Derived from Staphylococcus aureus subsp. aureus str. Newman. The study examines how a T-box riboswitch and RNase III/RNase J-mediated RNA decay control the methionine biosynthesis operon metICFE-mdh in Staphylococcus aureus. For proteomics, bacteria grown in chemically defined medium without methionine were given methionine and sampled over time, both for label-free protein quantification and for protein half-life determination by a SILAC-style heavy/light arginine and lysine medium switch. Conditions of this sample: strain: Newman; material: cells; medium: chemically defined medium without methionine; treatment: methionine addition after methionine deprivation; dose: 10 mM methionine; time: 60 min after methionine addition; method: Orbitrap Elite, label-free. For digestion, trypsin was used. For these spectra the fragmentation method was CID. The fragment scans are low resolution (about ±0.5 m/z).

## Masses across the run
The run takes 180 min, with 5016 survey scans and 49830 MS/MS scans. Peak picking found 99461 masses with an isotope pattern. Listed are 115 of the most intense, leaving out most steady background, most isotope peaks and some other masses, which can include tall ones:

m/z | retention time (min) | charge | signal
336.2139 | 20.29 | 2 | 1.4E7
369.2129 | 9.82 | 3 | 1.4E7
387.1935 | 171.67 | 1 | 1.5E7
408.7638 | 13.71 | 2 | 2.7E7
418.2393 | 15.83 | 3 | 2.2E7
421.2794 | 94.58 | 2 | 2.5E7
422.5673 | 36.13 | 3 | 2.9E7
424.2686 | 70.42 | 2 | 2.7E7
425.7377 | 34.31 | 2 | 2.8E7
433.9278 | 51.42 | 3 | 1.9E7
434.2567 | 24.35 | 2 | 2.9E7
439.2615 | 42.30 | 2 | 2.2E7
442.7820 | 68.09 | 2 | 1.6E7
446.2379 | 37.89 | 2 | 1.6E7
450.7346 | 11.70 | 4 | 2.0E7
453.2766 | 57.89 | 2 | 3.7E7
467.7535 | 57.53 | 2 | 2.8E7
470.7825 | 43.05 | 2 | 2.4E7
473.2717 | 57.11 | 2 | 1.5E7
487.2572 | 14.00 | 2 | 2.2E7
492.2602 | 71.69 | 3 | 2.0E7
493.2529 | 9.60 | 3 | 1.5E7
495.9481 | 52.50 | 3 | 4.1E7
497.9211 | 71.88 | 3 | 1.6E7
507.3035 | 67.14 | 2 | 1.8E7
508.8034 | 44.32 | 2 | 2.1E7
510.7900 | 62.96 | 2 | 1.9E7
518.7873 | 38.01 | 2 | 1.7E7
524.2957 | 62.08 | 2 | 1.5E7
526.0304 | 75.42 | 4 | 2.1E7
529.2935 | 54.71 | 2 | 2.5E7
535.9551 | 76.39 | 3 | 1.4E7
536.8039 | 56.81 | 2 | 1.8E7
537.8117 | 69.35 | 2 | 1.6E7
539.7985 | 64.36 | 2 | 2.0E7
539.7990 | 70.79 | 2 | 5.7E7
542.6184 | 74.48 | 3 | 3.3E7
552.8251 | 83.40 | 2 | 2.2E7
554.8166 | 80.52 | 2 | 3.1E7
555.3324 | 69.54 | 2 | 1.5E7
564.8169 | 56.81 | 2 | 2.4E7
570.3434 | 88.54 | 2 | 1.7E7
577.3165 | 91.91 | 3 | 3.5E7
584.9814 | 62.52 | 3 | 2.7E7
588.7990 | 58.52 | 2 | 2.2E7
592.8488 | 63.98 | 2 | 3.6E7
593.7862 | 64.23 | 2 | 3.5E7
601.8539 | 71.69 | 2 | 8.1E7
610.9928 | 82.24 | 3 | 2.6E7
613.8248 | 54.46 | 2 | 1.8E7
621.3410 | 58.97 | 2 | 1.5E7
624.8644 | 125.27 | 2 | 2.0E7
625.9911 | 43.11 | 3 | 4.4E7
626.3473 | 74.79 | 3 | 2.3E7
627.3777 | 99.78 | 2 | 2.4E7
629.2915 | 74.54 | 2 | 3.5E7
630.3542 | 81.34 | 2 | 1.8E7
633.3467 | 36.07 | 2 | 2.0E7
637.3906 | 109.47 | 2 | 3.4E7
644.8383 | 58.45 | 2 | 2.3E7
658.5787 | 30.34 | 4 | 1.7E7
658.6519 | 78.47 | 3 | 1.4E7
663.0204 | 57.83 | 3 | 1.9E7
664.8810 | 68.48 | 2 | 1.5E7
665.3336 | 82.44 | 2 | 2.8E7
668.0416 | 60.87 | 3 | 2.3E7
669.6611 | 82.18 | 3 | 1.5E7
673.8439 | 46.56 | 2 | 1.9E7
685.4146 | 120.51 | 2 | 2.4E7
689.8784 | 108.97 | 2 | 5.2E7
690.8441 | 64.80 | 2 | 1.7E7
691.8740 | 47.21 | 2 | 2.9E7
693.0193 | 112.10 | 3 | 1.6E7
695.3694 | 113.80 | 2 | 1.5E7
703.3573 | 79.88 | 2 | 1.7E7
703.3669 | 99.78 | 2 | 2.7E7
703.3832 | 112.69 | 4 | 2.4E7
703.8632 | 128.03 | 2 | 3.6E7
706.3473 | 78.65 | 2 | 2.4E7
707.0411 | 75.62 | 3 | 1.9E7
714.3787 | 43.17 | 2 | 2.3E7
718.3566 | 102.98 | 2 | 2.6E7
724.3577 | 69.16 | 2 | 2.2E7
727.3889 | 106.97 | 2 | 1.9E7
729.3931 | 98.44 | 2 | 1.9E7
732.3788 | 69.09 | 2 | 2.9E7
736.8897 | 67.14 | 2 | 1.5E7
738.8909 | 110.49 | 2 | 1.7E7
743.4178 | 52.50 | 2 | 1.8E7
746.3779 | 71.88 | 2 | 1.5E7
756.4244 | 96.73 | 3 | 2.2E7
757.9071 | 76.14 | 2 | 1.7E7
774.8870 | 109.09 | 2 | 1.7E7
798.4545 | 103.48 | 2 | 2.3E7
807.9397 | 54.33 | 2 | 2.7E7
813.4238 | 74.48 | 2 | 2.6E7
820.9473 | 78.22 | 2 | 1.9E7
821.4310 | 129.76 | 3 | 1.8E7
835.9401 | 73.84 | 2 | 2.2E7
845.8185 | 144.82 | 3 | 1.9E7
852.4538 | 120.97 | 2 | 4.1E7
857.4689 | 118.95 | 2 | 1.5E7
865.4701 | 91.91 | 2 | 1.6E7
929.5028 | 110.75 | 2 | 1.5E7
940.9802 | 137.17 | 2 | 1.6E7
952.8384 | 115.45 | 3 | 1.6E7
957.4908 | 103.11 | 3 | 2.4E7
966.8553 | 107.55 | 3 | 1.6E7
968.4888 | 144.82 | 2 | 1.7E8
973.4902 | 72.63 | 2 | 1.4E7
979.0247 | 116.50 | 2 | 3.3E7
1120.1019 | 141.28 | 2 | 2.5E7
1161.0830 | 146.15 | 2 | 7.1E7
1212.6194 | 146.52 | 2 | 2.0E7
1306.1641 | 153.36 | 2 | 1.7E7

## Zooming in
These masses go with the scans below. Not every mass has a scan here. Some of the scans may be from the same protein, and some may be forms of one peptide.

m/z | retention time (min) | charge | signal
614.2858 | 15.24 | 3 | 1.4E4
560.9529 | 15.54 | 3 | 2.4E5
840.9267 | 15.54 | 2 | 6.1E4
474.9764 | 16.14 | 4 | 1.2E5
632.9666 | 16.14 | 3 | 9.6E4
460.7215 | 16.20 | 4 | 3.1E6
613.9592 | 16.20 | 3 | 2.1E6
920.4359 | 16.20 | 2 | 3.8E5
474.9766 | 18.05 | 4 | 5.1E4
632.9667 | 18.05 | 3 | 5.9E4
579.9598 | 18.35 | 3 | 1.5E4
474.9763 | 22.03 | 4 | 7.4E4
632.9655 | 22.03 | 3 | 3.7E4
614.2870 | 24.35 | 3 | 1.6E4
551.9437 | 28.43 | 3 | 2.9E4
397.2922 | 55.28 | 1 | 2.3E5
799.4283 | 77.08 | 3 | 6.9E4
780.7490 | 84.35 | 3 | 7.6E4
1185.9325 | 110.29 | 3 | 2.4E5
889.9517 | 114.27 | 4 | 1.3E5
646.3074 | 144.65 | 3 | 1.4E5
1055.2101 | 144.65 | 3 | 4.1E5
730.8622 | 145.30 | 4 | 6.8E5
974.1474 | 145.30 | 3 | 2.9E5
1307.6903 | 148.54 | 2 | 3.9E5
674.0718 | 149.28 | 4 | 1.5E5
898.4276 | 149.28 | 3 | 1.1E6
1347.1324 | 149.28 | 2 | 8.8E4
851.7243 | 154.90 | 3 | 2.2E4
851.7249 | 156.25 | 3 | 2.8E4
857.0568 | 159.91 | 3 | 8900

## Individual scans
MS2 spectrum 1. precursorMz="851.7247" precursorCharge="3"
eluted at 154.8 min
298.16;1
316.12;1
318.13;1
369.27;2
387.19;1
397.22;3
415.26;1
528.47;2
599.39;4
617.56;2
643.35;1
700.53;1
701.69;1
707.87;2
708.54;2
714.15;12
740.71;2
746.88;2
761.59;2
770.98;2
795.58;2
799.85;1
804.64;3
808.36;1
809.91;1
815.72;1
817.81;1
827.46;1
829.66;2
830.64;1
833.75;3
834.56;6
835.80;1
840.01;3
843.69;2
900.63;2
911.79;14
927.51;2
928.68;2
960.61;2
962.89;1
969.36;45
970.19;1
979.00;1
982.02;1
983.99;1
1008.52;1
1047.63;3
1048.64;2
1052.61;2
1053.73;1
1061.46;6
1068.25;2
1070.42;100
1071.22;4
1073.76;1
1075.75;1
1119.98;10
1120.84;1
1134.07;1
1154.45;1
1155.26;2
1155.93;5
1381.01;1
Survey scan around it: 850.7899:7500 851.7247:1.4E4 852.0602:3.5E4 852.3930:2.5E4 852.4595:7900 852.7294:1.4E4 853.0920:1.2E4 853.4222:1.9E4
ID: EDAVW(ox)DLTQVFADFAEGDFHPK
Estimated probability: 0.90
Annotation:
528.47,y4
829.66,y7
900.63,y8
1047.63,y9
804.64,y14(2+)
911.79,y16(2+)
969.36,y17(2+)
1070.42,y18(2+)
714.15,y18(3+)
1119.98,y19(2+)
1155.26,y20(2+)
927.51,b16(2+)
599.39,b5-H2O
928.68,b8-H2O
830.64,y7 isotope
1048.64,y9 isotope

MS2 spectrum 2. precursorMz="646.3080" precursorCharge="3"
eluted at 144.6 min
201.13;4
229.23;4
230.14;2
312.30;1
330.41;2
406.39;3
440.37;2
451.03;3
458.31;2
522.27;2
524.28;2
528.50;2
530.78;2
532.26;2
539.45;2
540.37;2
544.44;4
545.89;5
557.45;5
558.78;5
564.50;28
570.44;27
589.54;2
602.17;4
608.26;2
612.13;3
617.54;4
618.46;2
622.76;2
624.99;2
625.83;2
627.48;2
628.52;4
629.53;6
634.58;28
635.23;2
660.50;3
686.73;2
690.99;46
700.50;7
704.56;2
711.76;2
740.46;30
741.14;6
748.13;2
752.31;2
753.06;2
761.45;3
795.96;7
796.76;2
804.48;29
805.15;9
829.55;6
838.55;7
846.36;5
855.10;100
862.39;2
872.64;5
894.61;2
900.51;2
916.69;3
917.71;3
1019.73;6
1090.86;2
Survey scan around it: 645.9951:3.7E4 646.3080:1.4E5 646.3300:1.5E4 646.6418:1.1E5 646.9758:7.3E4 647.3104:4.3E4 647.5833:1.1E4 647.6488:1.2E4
ID: DLTQVFADFAEGDFHPK
Estimated probability: 0.99
Annotation:
700.50,y6
829.55,y7
451.03,y8(2+)
524.28,y9(2+)
617.54,y11(2+)
690.99,y12(2+)
740.46,y13(2+)
804.48,y14(2+)
855.10,y15(2+)
570.44,y15(3+)
229.23,b2
458.31,b4
557.45,b5
564.50,y15-H2O(3+)
539.45,b5-H2O
540.37,b5-NH3

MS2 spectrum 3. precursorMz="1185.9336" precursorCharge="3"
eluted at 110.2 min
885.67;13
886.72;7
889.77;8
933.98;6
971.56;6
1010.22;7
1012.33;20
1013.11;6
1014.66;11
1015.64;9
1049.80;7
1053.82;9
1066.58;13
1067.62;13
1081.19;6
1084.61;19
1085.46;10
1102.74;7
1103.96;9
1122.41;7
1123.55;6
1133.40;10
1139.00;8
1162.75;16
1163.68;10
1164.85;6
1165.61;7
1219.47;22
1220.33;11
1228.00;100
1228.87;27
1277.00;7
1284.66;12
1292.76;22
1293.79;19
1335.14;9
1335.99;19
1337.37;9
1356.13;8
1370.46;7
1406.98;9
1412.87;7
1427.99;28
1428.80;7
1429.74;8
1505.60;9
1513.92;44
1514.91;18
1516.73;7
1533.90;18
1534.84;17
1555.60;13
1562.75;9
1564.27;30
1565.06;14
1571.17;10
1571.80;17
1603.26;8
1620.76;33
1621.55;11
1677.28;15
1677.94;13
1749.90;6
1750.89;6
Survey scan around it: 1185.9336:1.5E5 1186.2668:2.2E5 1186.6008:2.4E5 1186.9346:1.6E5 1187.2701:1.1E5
ID: AASSLTGDNATIPNHKDITDQLDYEGELGIVIGK
Estimated probability: 0.99
Annotation:
885.67,y9
1014.66,y10
1292.76,y12
1533.90,y14
1749.90,y16
1053.82,y19(2+)
1122.41,y20(2+)
1228.00,y22(2+)
1284.66,y23(2+)
1335.14,y24(2+)
1370.46,y25(2+)
1564.27,y29(2+)
1102.74,b12
1012.33,b20(2+)
1571.17,b30(2+)
1677.28,b32(2+)
971.56,b11-H2O
1084.61,b12-H2O
1620.76,y30(2+) or b31(2+)
886.72,y9 isotope
1015.64,y10 isotope
1085.46,b12-H2O isotope
1293.79,y12 isotope
1534.84,y14 isotope
1750.89,y16 isotope

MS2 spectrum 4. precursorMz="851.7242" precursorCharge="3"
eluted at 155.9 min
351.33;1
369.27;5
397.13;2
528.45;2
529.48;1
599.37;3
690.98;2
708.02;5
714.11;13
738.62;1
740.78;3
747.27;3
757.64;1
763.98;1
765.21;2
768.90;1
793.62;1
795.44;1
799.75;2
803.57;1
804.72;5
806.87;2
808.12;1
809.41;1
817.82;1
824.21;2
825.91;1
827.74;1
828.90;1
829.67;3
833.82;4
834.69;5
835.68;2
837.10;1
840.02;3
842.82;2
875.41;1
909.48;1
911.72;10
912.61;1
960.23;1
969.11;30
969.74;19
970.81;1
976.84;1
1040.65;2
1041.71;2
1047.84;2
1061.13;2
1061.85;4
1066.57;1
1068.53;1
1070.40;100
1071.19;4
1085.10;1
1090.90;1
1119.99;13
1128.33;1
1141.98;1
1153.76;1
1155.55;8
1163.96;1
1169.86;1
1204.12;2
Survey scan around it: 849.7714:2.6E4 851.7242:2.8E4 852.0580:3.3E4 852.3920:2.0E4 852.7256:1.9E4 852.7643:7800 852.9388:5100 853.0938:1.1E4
Same precursor as scan 1. Shared peaks include scan 1's y14(2+), y16(2+), y17(2+), y18(2+) and y19(2+).
ID: EDAVW(ox)DLTQVFADFAEGDFHPK
Estimated probability: 0.75
Annotation:
690.98,y12(2+)
804.72,y14(2+)
911.72,y16(2+)
969.11,y17(2+)
1070.40,y18(2+)
1119.99,y19(2+)
1061.13,y18-H2O(2+)
397.13,b4-H2O
599.37,b5-H2O
714.11,y18(3+) or b6-H2O

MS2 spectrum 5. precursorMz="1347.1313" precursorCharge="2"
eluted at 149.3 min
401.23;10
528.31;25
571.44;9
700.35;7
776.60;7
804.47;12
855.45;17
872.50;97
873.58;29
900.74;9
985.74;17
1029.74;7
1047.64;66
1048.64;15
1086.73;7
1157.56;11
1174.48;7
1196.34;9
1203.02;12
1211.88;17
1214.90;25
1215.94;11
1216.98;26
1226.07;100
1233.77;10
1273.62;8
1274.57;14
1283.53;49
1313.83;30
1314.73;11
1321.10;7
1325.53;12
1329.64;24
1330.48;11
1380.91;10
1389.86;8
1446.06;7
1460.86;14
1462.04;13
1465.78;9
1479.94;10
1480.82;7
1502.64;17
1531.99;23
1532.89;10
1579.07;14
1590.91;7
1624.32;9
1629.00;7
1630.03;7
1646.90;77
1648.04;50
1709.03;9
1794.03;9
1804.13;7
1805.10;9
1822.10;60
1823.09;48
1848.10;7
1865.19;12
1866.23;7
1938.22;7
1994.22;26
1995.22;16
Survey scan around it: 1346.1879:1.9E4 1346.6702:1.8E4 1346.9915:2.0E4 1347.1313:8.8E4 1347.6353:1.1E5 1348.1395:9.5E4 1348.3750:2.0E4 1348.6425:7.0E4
Compared with scan 2, this peptide measures about 756.35 Da heavier. Shared peaks include that scan's y6 and y14(2+). Moved by the same mass: that scan's b2 to 985.74 (b8 here), b4 to 1214.90 (b10 here), b5 to 1313.83 (b11 here).
ID: REDAVWDLTQVFADFAEGDFHPK
Estimated probability: 0.99
Annotation:
528.31,y4
700.35,y6
900.74,y8
1047.64,y9
1233.77,y11
1380.91,y12
1479.94,y13
804.47,y14(2+)
1709.03,y15
1822.10,y16
401.23,b3
571.44,b5
872.50,b7
985.74,b8
1086.73,b9
1214.90,b10
1313.83,b11
1460.86,b12
1531.99,b13
1646.90,b14
1794.03,b15
1865.19,b16
1994.22,b17
1274.57,b22(2+)
1029.74,y9-H2O
1590.91,y14-NH3
1804.13,y16-H2O
1805.10,y16-NH3
855.45,b7-NH3
1629.00,b14-H2O
1848.10,b16-NH3
873.58,b7 isotope
1048.64,y9 isotope
1215.94,b10 isotope
1314.73,b11 isotope
1462.04,b12 isotope
1480.82,y13 isotope
1532.89,b13 isotope
1648.04,b14 isotope
1823.09,y16 isotope
1866.23,b16 isotope
1995.22,b17 isotope

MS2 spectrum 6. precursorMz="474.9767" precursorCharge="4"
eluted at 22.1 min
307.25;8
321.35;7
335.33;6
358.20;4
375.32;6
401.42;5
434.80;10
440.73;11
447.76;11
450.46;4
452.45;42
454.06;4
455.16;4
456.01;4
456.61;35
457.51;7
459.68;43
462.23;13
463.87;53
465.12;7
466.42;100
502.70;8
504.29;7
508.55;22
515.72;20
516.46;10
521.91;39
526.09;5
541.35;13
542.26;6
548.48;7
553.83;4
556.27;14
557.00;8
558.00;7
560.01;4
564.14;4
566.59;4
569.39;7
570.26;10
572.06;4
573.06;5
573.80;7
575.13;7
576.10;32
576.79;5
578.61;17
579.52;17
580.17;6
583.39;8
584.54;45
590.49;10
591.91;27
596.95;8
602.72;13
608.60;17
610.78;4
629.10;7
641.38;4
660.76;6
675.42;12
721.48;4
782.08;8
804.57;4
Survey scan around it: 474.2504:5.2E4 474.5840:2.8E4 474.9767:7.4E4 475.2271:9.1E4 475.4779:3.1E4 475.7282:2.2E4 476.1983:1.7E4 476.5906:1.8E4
ID: (cam)-NYKDHANELNHEVEK
Estimated probability: 0.50
Alternative assignments: NYKDH(cam)ANELNHEVEK (prob. 0.10); NYK(cam)DHANELNHEVEK (prob. 0.10); NYKD(cam)HANELNHEVEK (prob. 0.05)
Annotation for the first candidate:
375.32,y3
504.29,y4
641.38,y5
434.80,y7(2+)
556.27,y9(2+)
591.91,y10(2+)
440.73,y11(3+)
782.08,y13(2+)
521.91,y13(3+)
576.10,y14(3+)
508.55,b12(3+)
541.35,b13(3+)
584.54,b14(3+)
515.72,b8(2+) or y13-H2O(3+)

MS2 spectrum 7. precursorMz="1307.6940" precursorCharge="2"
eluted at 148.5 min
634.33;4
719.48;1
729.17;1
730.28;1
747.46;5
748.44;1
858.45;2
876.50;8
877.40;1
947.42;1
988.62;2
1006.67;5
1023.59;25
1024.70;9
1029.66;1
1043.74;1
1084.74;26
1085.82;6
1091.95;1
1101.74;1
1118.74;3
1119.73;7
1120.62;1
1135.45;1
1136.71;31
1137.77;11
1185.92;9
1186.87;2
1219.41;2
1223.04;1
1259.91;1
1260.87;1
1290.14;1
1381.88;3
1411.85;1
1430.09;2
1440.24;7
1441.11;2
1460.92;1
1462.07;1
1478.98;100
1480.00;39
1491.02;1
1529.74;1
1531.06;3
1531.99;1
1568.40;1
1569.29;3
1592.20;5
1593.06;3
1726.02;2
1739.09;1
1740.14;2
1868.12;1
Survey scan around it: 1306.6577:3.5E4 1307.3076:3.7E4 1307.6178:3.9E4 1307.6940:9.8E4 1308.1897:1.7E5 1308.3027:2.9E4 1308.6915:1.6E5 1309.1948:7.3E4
ID: (cam)-ISFNDIEFLPPVTPPNNVIAFGR
Estimated probability: 0.30
Annotation:
1084.74,y10
1185.92,y11
1381.88,y13
1478.98,y14
1592.20,y15
634.33,b5
747.46,b6
876.50,b7
1023.59,b8
1136.71,b9
1531.06,b13
1006.67,b8-NH3
1118.74,b9-H2O
1119.73,b9-NH3
748.44,b6 isotope
877.40,b7 isotope
1024.70,b8 isotope
1085.82,y10 isotope
1120.62,b9-NH3 isotope
1137.77,b9 isotope
1186.87,y11 isotope
1480.00,y14 isotope
1531.99,b13 isotope
1593.06,y15 isotope

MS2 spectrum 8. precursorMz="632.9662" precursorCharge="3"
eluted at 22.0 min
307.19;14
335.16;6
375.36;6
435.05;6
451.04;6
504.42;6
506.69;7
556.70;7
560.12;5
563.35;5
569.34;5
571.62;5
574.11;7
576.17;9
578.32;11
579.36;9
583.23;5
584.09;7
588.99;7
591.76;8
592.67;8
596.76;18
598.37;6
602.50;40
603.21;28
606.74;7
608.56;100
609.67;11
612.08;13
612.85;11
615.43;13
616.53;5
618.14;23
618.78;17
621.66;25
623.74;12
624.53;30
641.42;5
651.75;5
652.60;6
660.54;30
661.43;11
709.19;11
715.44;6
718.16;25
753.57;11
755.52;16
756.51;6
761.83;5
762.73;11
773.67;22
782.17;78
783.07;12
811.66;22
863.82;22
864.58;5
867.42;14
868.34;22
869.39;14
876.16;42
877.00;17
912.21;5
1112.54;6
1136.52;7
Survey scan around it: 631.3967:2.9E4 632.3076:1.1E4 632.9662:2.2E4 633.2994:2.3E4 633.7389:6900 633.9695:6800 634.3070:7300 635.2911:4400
ID: (cam)-NYKDHANELNHEVEK
Estimated probability: 0.85
Annotation:
375.36,y3
504.42,y4
641.42,y5
755.52,y6
868.34,y7
591.76,y10(2+)
660.54,y11(2+)
718.16,y12(2+)
782.17,y13(2+)
863.82,y14(2+)
576.17,y14(3+)
335.16,b2
578.32,b4
715.44,b5
761.83,b12(2+)
811.66,b13(2+)
876.16,b14(2+)
307.19,a2
756.51,y6 isotope
869.39,y7 isotope

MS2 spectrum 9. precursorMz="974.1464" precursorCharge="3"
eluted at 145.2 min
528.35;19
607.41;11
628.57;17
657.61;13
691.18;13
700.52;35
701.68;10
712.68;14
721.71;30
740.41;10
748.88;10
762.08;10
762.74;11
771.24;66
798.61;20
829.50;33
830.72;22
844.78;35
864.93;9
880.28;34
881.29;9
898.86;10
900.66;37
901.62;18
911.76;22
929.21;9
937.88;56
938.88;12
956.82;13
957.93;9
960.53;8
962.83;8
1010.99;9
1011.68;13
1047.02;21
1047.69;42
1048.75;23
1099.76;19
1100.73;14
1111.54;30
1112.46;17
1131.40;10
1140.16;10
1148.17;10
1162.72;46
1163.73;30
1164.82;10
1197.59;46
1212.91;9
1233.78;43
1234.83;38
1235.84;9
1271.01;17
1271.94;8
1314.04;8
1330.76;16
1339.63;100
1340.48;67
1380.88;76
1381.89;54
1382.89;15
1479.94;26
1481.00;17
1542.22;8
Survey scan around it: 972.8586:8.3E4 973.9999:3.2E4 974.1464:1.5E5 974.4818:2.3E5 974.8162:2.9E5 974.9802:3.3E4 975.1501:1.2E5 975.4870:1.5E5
Against scan 5, this peptide measures about 227.17 Da heavier. The peaks in common include that scan's y4, y6, y8, y9, y11, y12 and y13. Shifted by that mass: that scan's b3 to 628.57 (b5 here), b5 to 798.61 (b7 here), b7 to 1099.76 (b9 here), b8 to 1212.91 (b10 here), b9 to 1314.04 (b11 here).
ID: VKREDAVWDLTQVFADFAEGDFHPK
Estimated probability: 0.99
Annotation:
528.35,y4
700.52,y6
829.50,y7
900.66,y8
1047.69,y9
1162.72,y10
1233.78,y11
1380.88,y12
691.18,y12(2+)
1479.94,y13
740.41,y13(2+)
911.76,y16(2+)
898.86,y23(3+)
628.57,b5
798.61,b7
1099.76,b9
1212.91,b10
1314.04,b11
657.61,b11(2+)
721.71,b12(2+)
771.24,b13(2+)
844.78,b14(2+)
880.28,b15(2+)
937.88,b16(2+)
1047.02,b18(2+)
1271.01,b22(2+)
1339.63,b23(2+)
712.68,b12-H2O(2+)
762.08,b13-H2O(2+)
1111.54,b19(2+) or y19(2+)
701.68,y6 isotope
901.62,y8 isotope
1048.75,y9 isotope
1100.73,b9 isotope
1163.73,y10 isotope
1234.83,y11 isotope
1381.89,y12 isotope
1481.00,y13 isotope

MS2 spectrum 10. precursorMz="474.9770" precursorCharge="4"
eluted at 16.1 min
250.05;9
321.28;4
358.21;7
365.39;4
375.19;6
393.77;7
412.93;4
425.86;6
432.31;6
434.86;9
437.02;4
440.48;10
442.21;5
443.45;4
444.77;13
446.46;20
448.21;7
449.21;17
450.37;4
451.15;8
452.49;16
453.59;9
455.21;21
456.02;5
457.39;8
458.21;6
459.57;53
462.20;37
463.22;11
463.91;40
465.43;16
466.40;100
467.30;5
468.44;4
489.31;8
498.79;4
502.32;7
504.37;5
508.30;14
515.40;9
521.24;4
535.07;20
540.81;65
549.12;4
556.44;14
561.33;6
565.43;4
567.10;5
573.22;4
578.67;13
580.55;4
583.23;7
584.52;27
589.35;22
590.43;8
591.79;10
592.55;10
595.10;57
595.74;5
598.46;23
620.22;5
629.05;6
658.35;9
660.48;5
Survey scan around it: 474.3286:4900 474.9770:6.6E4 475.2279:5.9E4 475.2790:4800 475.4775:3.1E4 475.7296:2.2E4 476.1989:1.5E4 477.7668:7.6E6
The same neutral mass as scan 8, at another charge, but 6 min earlier. Recurring here: scan 8's y3, y4 and y10(2+).
ID: (cam)-NYKDHANELNHEVEK
Estimated probability: 0.55
Alternative assignments: NYK(cam)DHANELNHEVEK (prob. 0.10); NYKDH(cam)ANELNHEVEK (prob. 0.05)
Annotation for the first candidate:
375.19,y3
504.37,y4
434.86,y7(2+)
556.44,y9(2+)
591.79,y10(2+)
515.40,b8(2+)

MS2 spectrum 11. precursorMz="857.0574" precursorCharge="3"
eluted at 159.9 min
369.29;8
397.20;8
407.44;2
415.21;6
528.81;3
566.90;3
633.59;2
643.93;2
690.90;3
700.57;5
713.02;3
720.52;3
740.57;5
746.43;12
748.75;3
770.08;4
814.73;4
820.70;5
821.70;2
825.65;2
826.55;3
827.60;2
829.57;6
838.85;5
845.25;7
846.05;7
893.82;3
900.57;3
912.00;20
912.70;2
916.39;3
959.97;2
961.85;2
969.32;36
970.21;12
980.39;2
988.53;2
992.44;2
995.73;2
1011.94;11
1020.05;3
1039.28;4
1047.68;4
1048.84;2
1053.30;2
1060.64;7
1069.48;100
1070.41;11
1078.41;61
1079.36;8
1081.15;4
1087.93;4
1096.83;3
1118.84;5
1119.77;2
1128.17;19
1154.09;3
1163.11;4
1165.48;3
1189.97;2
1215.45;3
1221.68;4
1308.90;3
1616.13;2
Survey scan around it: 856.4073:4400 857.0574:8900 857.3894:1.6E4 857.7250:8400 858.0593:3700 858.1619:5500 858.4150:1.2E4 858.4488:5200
ID: EDAVW(diox)DLTQVFADFAEGDFHPK
Estimated probability: 0.40
Annotation:
700.57,y6
829.57,y7
900.57,y8
1047.68,y9
690.90,y12(2+)
740.57,y13(2+)
969.32,y17(2+)
1078.41,y18(2+)
633.59,b5
746.43,y19-H2O(3+)
1069.48,y18-H2O(2+) or y18-NH3(2+)
1048.84,y9 isotope

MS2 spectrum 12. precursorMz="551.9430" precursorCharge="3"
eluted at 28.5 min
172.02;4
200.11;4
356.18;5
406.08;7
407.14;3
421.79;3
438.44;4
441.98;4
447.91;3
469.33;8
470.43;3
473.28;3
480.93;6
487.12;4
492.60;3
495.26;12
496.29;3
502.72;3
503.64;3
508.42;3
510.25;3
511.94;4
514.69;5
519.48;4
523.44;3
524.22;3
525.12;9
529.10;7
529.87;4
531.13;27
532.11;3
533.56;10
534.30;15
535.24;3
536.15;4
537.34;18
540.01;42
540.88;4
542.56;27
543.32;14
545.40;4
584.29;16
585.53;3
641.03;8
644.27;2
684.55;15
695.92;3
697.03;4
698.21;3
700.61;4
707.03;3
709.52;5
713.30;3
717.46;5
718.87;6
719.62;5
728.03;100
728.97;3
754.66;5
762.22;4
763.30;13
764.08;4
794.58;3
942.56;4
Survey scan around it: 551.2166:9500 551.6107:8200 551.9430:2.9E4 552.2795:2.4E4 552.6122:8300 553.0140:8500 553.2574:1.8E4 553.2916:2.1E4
ID: (cam)-AASSLTGDNATIPNHK
Estimated probability: 0.70
Annotation:
495.26,y4
709.52,y6
447.91,y8(2+)
533.56,y10(2+)
584.29,y11(2+)
641.03,y12(2+)
684.55,y13(2+)
728.03,y14(2+)
200.11,b2
487.12,b5
525.12,y10-H2O(2+) or y10-NH3(2+)
763.30,y15(2+) or y7-NH3
496.29,y4 isotope

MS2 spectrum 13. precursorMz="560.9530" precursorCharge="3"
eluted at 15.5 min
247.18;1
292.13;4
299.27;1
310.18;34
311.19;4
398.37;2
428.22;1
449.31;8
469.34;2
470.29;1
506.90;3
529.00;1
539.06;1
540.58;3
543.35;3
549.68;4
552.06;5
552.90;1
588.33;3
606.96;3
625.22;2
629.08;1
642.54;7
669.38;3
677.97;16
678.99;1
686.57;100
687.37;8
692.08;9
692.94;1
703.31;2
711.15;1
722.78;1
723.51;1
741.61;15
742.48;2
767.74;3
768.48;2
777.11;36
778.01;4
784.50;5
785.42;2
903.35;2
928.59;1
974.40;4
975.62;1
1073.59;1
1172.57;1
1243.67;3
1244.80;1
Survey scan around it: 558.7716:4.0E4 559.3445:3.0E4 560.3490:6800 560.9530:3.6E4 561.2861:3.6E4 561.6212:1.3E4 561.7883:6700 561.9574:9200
ID: KAVVAAEDSGKAEDYK
Estimated probability: 0.99
Annotation:
310.18,y2
625.22,y5
449.31,y8(2+)
506.90,y9(2+)
606.96,y11(2+)
642.54,y12(2+)
692.08,y13(2+)
741.61,y14(2+)
777.11,y15(2+)
398.37,b4
540.58,b6
669.38,b7
784.50,b8
686.57,b14(2+)
292.13,y2-H2O
785.42,b8 isotope

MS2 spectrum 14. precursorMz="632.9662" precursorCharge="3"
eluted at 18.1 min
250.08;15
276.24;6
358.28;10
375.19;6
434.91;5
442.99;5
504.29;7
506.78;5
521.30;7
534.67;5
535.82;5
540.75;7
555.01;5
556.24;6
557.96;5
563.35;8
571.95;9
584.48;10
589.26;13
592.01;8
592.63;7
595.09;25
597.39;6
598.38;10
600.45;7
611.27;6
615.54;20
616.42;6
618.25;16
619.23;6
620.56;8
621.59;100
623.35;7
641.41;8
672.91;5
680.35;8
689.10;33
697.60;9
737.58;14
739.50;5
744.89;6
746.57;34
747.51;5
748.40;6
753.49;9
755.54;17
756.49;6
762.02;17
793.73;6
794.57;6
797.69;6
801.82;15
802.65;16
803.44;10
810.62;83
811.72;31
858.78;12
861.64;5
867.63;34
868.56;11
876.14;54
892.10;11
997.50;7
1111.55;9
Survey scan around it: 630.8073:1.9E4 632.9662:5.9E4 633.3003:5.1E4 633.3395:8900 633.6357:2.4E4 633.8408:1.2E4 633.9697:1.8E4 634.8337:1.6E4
Same precursor as scan 8, but 4 min earlier. A modification may sit on another residue here, which would move the fragments between the two sites. Recurring here: scan 8's b12(2+), b14(2+), y3, y5, y6 and y10(2+).
ID: NYKDH(cam)ANELNHEVEK
Estimated probability: 0.85
Annotation:
276.24,y2
375.19,y3
641.41,y5
755.54,y6
434.91,y7(2+)
997.50,y8
1111.55,y9
556.24,y9(2+)
592.01,y10(2+)
689.10,y11(2+)
746.57,y12(2+)
810.62,y13(2+)
892.10,y14(2+)
595.09,y14(3+)
521.30,b4
571.95,b9(2+)
697.60,b11(2+)
762.02,b12(2+)
876.14,b14(2+)
584.48,b14(3+)
623.35,y5-H2O
802.65,b13-H2O(2+)
250.08,a2
358.28,b5(2+) or y3-NH3
756.49,y6 isotope

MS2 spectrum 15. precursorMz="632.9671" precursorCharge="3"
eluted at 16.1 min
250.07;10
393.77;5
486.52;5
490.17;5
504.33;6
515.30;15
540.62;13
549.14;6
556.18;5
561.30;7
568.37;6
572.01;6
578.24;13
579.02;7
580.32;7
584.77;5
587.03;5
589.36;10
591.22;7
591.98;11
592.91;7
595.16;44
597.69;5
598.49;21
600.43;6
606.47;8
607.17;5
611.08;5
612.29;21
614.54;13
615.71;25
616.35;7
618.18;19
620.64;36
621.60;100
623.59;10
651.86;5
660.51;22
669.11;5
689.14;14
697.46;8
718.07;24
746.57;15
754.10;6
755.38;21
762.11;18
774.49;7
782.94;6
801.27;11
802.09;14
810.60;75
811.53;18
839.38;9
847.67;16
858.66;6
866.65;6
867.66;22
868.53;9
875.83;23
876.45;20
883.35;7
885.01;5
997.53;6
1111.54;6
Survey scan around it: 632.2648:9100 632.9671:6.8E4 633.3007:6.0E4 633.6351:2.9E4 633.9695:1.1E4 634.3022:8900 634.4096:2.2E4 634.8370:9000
ID: NYK(cam)DHANELNHEVEK
Estimated probability: 0.35
Alternative assignments: NYKD(cam)HANELNHEVEK (prob. 0.20); (cam)-NYKDHANELNHEVEK (prob. 0.15); NYKDH(cam)ANELNHEVEK (prob. 0.05)
Annotation for the first candidate:
504.33,y4
755.38,y6
997.53,y8
1111.54,y9
556.18,y9(2+)
591.98,y10(2+)
660.51,y11(2+)
718.07,y12(2+)
810.60,y13(2+)
595.16,y14(3+)
578.24,b4
393.77,b6(2+)
515.30,b8(2+)
572.01,b9(2+)
762.11,b12(2+)
875.83,b14(2+)
561.30,b4-NH3
250.07,a2

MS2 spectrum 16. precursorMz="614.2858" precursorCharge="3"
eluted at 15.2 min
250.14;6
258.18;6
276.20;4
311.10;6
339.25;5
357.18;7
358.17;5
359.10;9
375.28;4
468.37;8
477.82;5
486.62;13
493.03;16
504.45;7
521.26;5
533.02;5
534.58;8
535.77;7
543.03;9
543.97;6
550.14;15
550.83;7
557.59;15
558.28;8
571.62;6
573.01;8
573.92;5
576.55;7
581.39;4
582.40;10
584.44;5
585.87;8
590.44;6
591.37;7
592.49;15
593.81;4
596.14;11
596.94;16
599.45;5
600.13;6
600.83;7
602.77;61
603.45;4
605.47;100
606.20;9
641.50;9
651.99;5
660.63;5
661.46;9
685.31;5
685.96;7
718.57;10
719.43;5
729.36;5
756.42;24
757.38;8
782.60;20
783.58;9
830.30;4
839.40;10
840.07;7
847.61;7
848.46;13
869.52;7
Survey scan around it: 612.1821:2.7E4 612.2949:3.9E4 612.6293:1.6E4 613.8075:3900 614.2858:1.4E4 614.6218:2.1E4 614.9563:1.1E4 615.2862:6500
Relative to scan 8, the neutral mass is about 56.04 Da lighter. Recurring here: that scan's y3, y5, y12(2+) and y13(2+).
ID: NYKDHANELN(deam)HEVEK
Estimated probability: 0.98
Annotation:
276.20,y2
375.28,y3
641.50,y5
756.42,y6
869.52,y7
592.49,y10(2+)
718.57,y12(2+)
782.60,y13(2+)
521.26,b4
729.36,b6
486.62,b8(2+)
600.83,b10(2+)
258.18,y2-H2O
250.14,a2
757.38,y6 isotope

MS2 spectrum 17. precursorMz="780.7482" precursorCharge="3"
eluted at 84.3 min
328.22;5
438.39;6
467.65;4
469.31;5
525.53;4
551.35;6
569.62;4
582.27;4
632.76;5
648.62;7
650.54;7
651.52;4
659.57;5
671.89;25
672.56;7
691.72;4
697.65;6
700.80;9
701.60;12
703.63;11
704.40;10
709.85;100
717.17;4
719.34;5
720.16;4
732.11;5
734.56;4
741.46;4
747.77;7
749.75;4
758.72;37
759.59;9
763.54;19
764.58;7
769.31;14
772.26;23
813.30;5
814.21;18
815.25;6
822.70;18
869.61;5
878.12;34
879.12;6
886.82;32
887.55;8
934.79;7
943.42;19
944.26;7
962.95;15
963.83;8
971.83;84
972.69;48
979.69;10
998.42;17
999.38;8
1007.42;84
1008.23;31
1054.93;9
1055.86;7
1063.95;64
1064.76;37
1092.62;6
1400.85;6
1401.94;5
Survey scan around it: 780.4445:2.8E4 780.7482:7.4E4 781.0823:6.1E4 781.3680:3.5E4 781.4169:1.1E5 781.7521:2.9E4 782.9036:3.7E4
ID: TLLAGLQQN(deam)HTLDFQEQVRK
Estimated probability: 0.65
Alternative assignments: TLLAGLQQ(deam)NHTLDFQEQVRK (prob. 0.15); TLLAGLQQNHTLDFQ(deam)EQVRK (prob. 0.05)
Annotation for the first candidate:
659.57,y5
1400.85,y11
700.80,y11(2+)
758.72,y12(2+)
822.70,y13(2+)
886.82,y14(2+)
943.42,y15(2+)
971.83,y16(2+)
1007.42,y17(2+)
671.89,y17(3+)
1063.95,y18(2+)
709.85,y18(3+)
328.22,b3
438.39,b5-H2O
551.35,b6-H2O
703.63,b13(2+) or y18-H2O(3+)
769.31,y6-H2O or b14-NH3(2+)
962.95,y16-NH3(2+) or y16-H2O(2+)
998.42,y17-H2O(2+) or y17-NH3(2+)
1054.93,y18-H2O(2+) or y18-NH3(2+)
1401.94,y11 isotope

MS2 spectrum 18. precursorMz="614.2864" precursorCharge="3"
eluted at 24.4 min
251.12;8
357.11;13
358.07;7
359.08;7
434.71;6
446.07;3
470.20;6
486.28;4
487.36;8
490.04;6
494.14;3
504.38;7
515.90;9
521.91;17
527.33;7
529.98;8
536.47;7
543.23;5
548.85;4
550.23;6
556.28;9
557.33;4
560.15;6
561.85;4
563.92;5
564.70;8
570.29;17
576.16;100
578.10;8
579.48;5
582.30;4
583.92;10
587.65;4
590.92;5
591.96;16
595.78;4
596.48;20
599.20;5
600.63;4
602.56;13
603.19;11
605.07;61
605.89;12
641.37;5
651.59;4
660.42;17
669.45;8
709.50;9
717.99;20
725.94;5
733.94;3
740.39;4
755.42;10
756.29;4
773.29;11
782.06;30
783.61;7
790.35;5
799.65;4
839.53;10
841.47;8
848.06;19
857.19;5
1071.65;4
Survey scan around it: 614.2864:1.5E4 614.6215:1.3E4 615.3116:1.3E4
Compared with scan 8, this peptide measures about 56.04 Da lighter. Shared peaks include that scan's y5, y6, y12(2+), y13(2+) and y14(3+). Moved by the same mass, divided by the ion's charge: scan 8's b12(2+) to 733.94, b14(2+) to 848.06.
ID: N(deam)YKDHANELNHEVEK
Estimated probability: 0.95
Annotation:
641.37,y5
755.42,y6
556.28,y9(2+)
717.99,y12(2+)
782.06,y13(2+)
521.91,y13(3+)
576.16,y14(3+)
487.36,b8(2+)
669.45,b11(2+)
733.94,b12(2+)
848.06,b14(2+)
486.28,y4-H2O
251.12,a2
591.96,y10(2+) or b10-H2O(2+)
660.42,y11(2+) or b11-H2O(2+)
756.29,y6 isotope

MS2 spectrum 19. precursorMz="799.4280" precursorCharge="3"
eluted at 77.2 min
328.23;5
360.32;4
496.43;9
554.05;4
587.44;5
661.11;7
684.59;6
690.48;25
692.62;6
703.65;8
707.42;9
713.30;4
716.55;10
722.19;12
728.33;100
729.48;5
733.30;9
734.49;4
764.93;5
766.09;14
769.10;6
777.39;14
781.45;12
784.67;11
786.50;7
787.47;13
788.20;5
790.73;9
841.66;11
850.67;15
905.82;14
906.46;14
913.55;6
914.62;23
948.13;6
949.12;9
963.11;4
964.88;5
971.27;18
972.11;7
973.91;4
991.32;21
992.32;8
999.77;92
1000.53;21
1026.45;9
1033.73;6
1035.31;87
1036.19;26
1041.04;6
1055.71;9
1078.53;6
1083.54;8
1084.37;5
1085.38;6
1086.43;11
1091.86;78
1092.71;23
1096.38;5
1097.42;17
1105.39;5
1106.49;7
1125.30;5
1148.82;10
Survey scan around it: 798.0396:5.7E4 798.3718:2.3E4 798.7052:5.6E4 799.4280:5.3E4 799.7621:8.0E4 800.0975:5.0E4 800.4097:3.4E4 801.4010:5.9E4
ID: unknown

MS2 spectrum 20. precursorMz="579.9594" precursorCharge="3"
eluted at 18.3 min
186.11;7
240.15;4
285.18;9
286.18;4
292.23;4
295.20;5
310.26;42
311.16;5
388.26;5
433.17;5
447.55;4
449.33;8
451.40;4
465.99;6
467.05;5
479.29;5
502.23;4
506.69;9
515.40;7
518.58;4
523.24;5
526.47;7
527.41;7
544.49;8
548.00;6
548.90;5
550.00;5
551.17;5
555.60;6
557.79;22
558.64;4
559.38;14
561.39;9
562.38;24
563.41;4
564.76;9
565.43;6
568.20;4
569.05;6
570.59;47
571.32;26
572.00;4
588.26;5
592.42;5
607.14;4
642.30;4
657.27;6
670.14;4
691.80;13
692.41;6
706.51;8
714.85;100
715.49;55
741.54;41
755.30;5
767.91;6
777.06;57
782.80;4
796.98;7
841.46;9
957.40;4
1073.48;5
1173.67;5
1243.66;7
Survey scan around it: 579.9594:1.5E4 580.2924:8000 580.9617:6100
Against scan 13, this peptide measures about 57.02 Da heavier. Shared peaks include scan 13's y2, y8(2+), y9(2+), y12(2+), y13(2+), y14(2+) and y15(2+). Moved by the same mass, divided by the ion's charge: that scan's b8 to 841.46, b14(2+) to 714.85.
ID: K(cam)AVVAAEDSGKAEDYK
Estimated probability: 0.65
Alternative assignments: (cam)-KAVVAAEDSGKAEDYK (prob. 0.25)
Annotation for the first candidate:
310.26,y2
449.33,y8(2+)
506.69,y9(2+)
571.32,y10(2+)
642.30,y12(2+)
691.80,y13(2+)
741.54,y14(2+)
777.06,y15(2+)
526.47,b5
841.46,b8
557.79,b11(2+)
714.85,b14(2+)
292.23,y2-H2O
562.38,y10-H2O(2+)
240.15,b2-NH3

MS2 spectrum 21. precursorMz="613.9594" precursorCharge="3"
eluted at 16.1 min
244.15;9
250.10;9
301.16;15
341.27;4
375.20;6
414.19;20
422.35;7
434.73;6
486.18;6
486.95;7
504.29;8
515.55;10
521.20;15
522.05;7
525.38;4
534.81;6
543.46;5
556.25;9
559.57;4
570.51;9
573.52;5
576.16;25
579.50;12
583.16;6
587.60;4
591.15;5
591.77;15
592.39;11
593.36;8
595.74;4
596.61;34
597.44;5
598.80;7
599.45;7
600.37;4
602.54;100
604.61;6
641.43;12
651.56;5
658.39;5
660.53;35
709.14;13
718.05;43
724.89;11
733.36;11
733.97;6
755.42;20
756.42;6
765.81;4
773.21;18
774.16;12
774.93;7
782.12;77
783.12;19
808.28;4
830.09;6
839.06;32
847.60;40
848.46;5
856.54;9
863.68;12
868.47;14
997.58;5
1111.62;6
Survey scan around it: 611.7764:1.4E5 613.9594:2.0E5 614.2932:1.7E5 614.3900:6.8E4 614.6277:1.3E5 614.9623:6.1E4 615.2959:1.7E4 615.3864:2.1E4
Compared with scan 8, this peptide measures about 57.02 Da lighter. Recurring here: that scan's y5, y6, y7, y11(2+), y12(2+), y13(2+), y14(2+) and y14(3+). Moved by the same mass, divided by the ion's charge: that scan's b4 to 521.20, b5 to 658.39, b12(2+) to 733.36, b14(2+) to 847.60.
ID: NYKDHANELNHEVEK
Estimated probability: 0.99
Annotation:
375.20,y3
641.43,y5
755.42,y6
868.47,y7
997.58,y8
1111.62,y9
556.25,y9(2+)
660.53,y11(2+)
718.05,y12(2+)
782.12,y13(2+)
863.68,y14(2+)
576.16,y14(3+)
521.20,b4
658.39,b5
422.35,b7(2+)
486.95,b8(2+)
543.46,b9(2+)
733.36,b12(2+)
847.60,b14(2+)
250.10,a2
522.05,b4 isotope
756.42,y6 isotope

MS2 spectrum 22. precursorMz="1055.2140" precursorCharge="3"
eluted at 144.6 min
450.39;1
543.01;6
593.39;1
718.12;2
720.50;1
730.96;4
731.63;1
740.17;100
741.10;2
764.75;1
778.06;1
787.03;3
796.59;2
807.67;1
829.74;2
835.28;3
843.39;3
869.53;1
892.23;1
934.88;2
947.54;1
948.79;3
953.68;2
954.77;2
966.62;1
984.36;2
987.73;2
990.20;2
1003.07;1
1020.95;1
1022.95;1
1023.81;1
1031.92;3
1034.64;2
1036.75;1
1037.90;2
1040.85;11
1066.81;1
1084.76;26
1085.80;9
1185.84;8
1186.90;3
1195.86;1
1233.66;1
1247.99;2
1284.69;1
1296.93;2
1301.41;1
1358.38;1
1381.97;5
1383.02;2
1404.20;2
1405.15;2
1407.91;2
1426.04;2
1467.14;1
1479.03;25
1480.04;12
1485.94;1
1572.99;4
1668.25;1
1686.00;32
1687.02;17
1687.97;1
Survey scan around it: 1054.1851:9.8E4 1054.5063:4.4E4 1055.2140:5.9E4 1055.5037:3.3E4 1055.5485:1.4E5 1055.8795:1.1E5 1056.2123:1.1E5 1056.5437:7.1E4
ID: AEDYKISFNDIEFLPPVTPPNNVIAFGR
Estimated probability: 0.90
Annotation:
1084.76,y10
543.01,y10(2+)
1185.84,y11
1381.97,y13
1479.03,y14
740.17,y14(2+)
796.59,y15(2+)
954.77,b8
1572.99,b13
787.03,b13(2+)
1686.00,b14
990.20,b17(2+)
1040.85,b18(2+)
1085.80,y10 isotope
1186.90,y11 isotope
1383.02,y13 isotope
1480.04,y14 isotope
1687.02,b14 isotope

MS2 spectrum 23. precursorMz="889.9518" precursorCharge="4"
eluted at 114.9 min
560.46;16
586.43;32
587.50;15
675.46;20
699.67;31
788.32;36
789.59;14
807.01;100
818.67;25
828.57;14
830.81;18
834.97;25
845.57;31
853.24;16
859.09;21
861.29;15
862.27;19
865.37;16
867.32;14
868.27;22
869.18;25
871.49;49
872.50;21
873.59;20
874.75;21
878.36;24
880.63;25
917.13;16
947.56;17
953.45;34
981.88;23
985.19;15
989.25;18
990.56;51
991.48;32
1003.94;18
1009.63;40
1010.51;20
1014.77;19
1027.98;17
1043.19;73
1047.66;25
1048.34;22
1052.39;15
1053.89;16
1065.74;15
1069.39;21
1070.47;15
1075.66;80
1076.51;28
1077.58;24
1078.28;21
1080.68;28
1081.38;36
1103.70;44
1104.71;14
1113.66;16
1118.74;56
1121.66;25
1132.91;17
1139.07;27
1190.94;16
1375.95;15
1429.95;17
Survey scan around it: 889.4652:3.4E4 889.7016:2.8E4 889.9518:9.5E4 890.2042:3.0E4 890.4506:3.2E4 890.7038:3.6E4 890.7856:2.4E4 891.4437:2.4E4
ID: AASSLTGDN(deam)ATIPNHKDITDQLDYEGELGIVIGK
Estimated probability: 0.50
Alternative assignments: AASSLTGDNATIPNHKDITDQLDYEGELGIVIGK selected as M+1 (prob. 0.30)
Annotation for the first candidate:
586.43,y6
699.67,y7
828.57,y8
1014.77,y10
1053.89,y19(2+)
990.56,b11
1103.70,b12
1190.94,b23(2+)
1429.95,b27(2+)
1118.74,b32(3+)
871.49,b10-H2O
560.46,a7
675.46,a8 or b20(3+)
587.50,y6 isotope
991.48,b11 isotope
1104.71,b12 isotope

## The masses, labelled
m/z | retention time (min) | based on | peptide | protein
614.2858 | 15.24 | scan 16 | NYKDHANELN(deam)HEVEK | SAV0968
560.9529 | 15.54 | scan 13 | KAVVAAEDSGKAEDYK | SAV0968
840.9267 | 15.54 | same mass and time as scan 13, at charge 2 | KAVVAAEDSGKAEDYK | SAV0968
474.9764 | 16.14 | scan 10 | (cam)-NYKDHANELNHEVEK (uncertain) | SAV0968, if the peptide is right
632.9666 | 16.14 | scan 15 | NYK(cam)DHANELNHEVEK (only a guess) | SAV0968, if the peptide is right
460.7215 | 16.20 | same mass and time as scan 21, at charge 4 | NYKDHANELNHEVEK | SAV0968
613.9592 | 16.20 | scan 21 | NYKDHANELNHEVEK | SAV0968
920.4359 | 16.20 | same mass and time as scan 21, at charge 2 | NYKDHANELNHEVEK | SAV0968
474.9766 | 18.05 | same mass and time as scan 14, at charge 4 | NYKDH(cam)ANELNHEVEK | SAV0968
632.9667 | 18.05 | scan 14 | NYKDH(cam)ANELNHEVEK | SAV0968
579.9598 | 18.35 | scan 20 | K(cam)AVVAAEDSGKAEDYK (site uncertain) | SAV0968
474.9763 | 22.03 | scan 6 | (cam)-NYKDHANELNHEVEK (uncertain) | SAV0968, if the peptide is right
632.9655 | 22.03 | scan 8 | (cam)-NYKDHANELNHEVEK | SAV0968
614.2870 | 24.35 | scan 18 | N(deam)YKDHANELNHEVEK | SAV0968
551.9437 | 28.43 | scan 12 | (cam)-AASSLTGDNATIPNHK (uncertain) | SAV0968, if the peptide is right
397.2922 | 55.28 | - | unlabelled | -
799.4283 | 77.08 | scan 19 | unlabelled | -
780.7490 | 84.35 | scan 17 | TLLAGLQQN(deam)HTLDFQEQVRK (site uncertain) | SAV0968
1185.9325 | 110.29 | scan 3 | AASSLTGDNATIPNHKDITDQLDYEGELGIVIGK | SAV0968
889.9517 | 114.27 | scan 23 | AASSLTGDN(deam)ATIPNHKDITDQLDYEGELGIVIGK (uncertain) | SAV0968, if the peptide is right
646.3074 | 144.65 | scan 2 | DLTQVFADFAEGDFHPK | SAV0968
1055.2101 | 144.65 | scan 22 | AEDYKISFNDIEFLPPVTPPNNVIAFGR | SAV0968
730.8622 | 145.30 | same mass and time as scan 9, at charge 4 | VKREDAVWDLTQVFADFAEGDFHPK | SAV0968
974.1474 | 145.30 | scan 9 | VKREDAVWDLTQVFADFAEGDFHPK | SAV0968
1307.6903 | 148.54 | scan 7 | (cam)-ISFNDIEFLPPVTPPNNVIAFGR (only a guess) | SAV0968, if the peptide is right
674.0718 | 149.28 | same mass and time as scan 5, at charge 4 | REDAVWDLTQVFADFAEGDFHPK | SAV0968
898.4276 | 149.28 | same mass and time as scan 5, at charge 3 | REDAVWDLTQVFADFAEGDFHPK | SAV0968
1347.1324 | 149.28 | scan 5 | REDAVWDLTQVFADFAEGDFHPK | SAV0968
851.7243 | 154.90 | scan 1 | EDAVW(ox)DLTQVFADFAEGDFHPK | SAV0968
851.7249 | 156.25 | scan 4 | EDAVW(ox)DLTQVFADFAEGDFHPK (uncertain) | SAV0968, if the peptide is right
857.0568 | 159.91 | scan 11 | EDAVW(diox)DLTQVFADFAEGDFHPK (only a guess) | SAV0968, if the peptide is right

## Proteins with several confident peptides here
- Scans 1, 2, 3, 5, 8, 9, 13, 14, 16, 17, 18, 20, 21 and 22: 9 peptides of Uncharacterized protein SAV0968 (SAV0968, Q99VC2). These scans cover residues 18-115 and 122-155 of its 300 residues. Scans 4, 6, 7, 10, 11, 12, 15 and 23 may belong here too.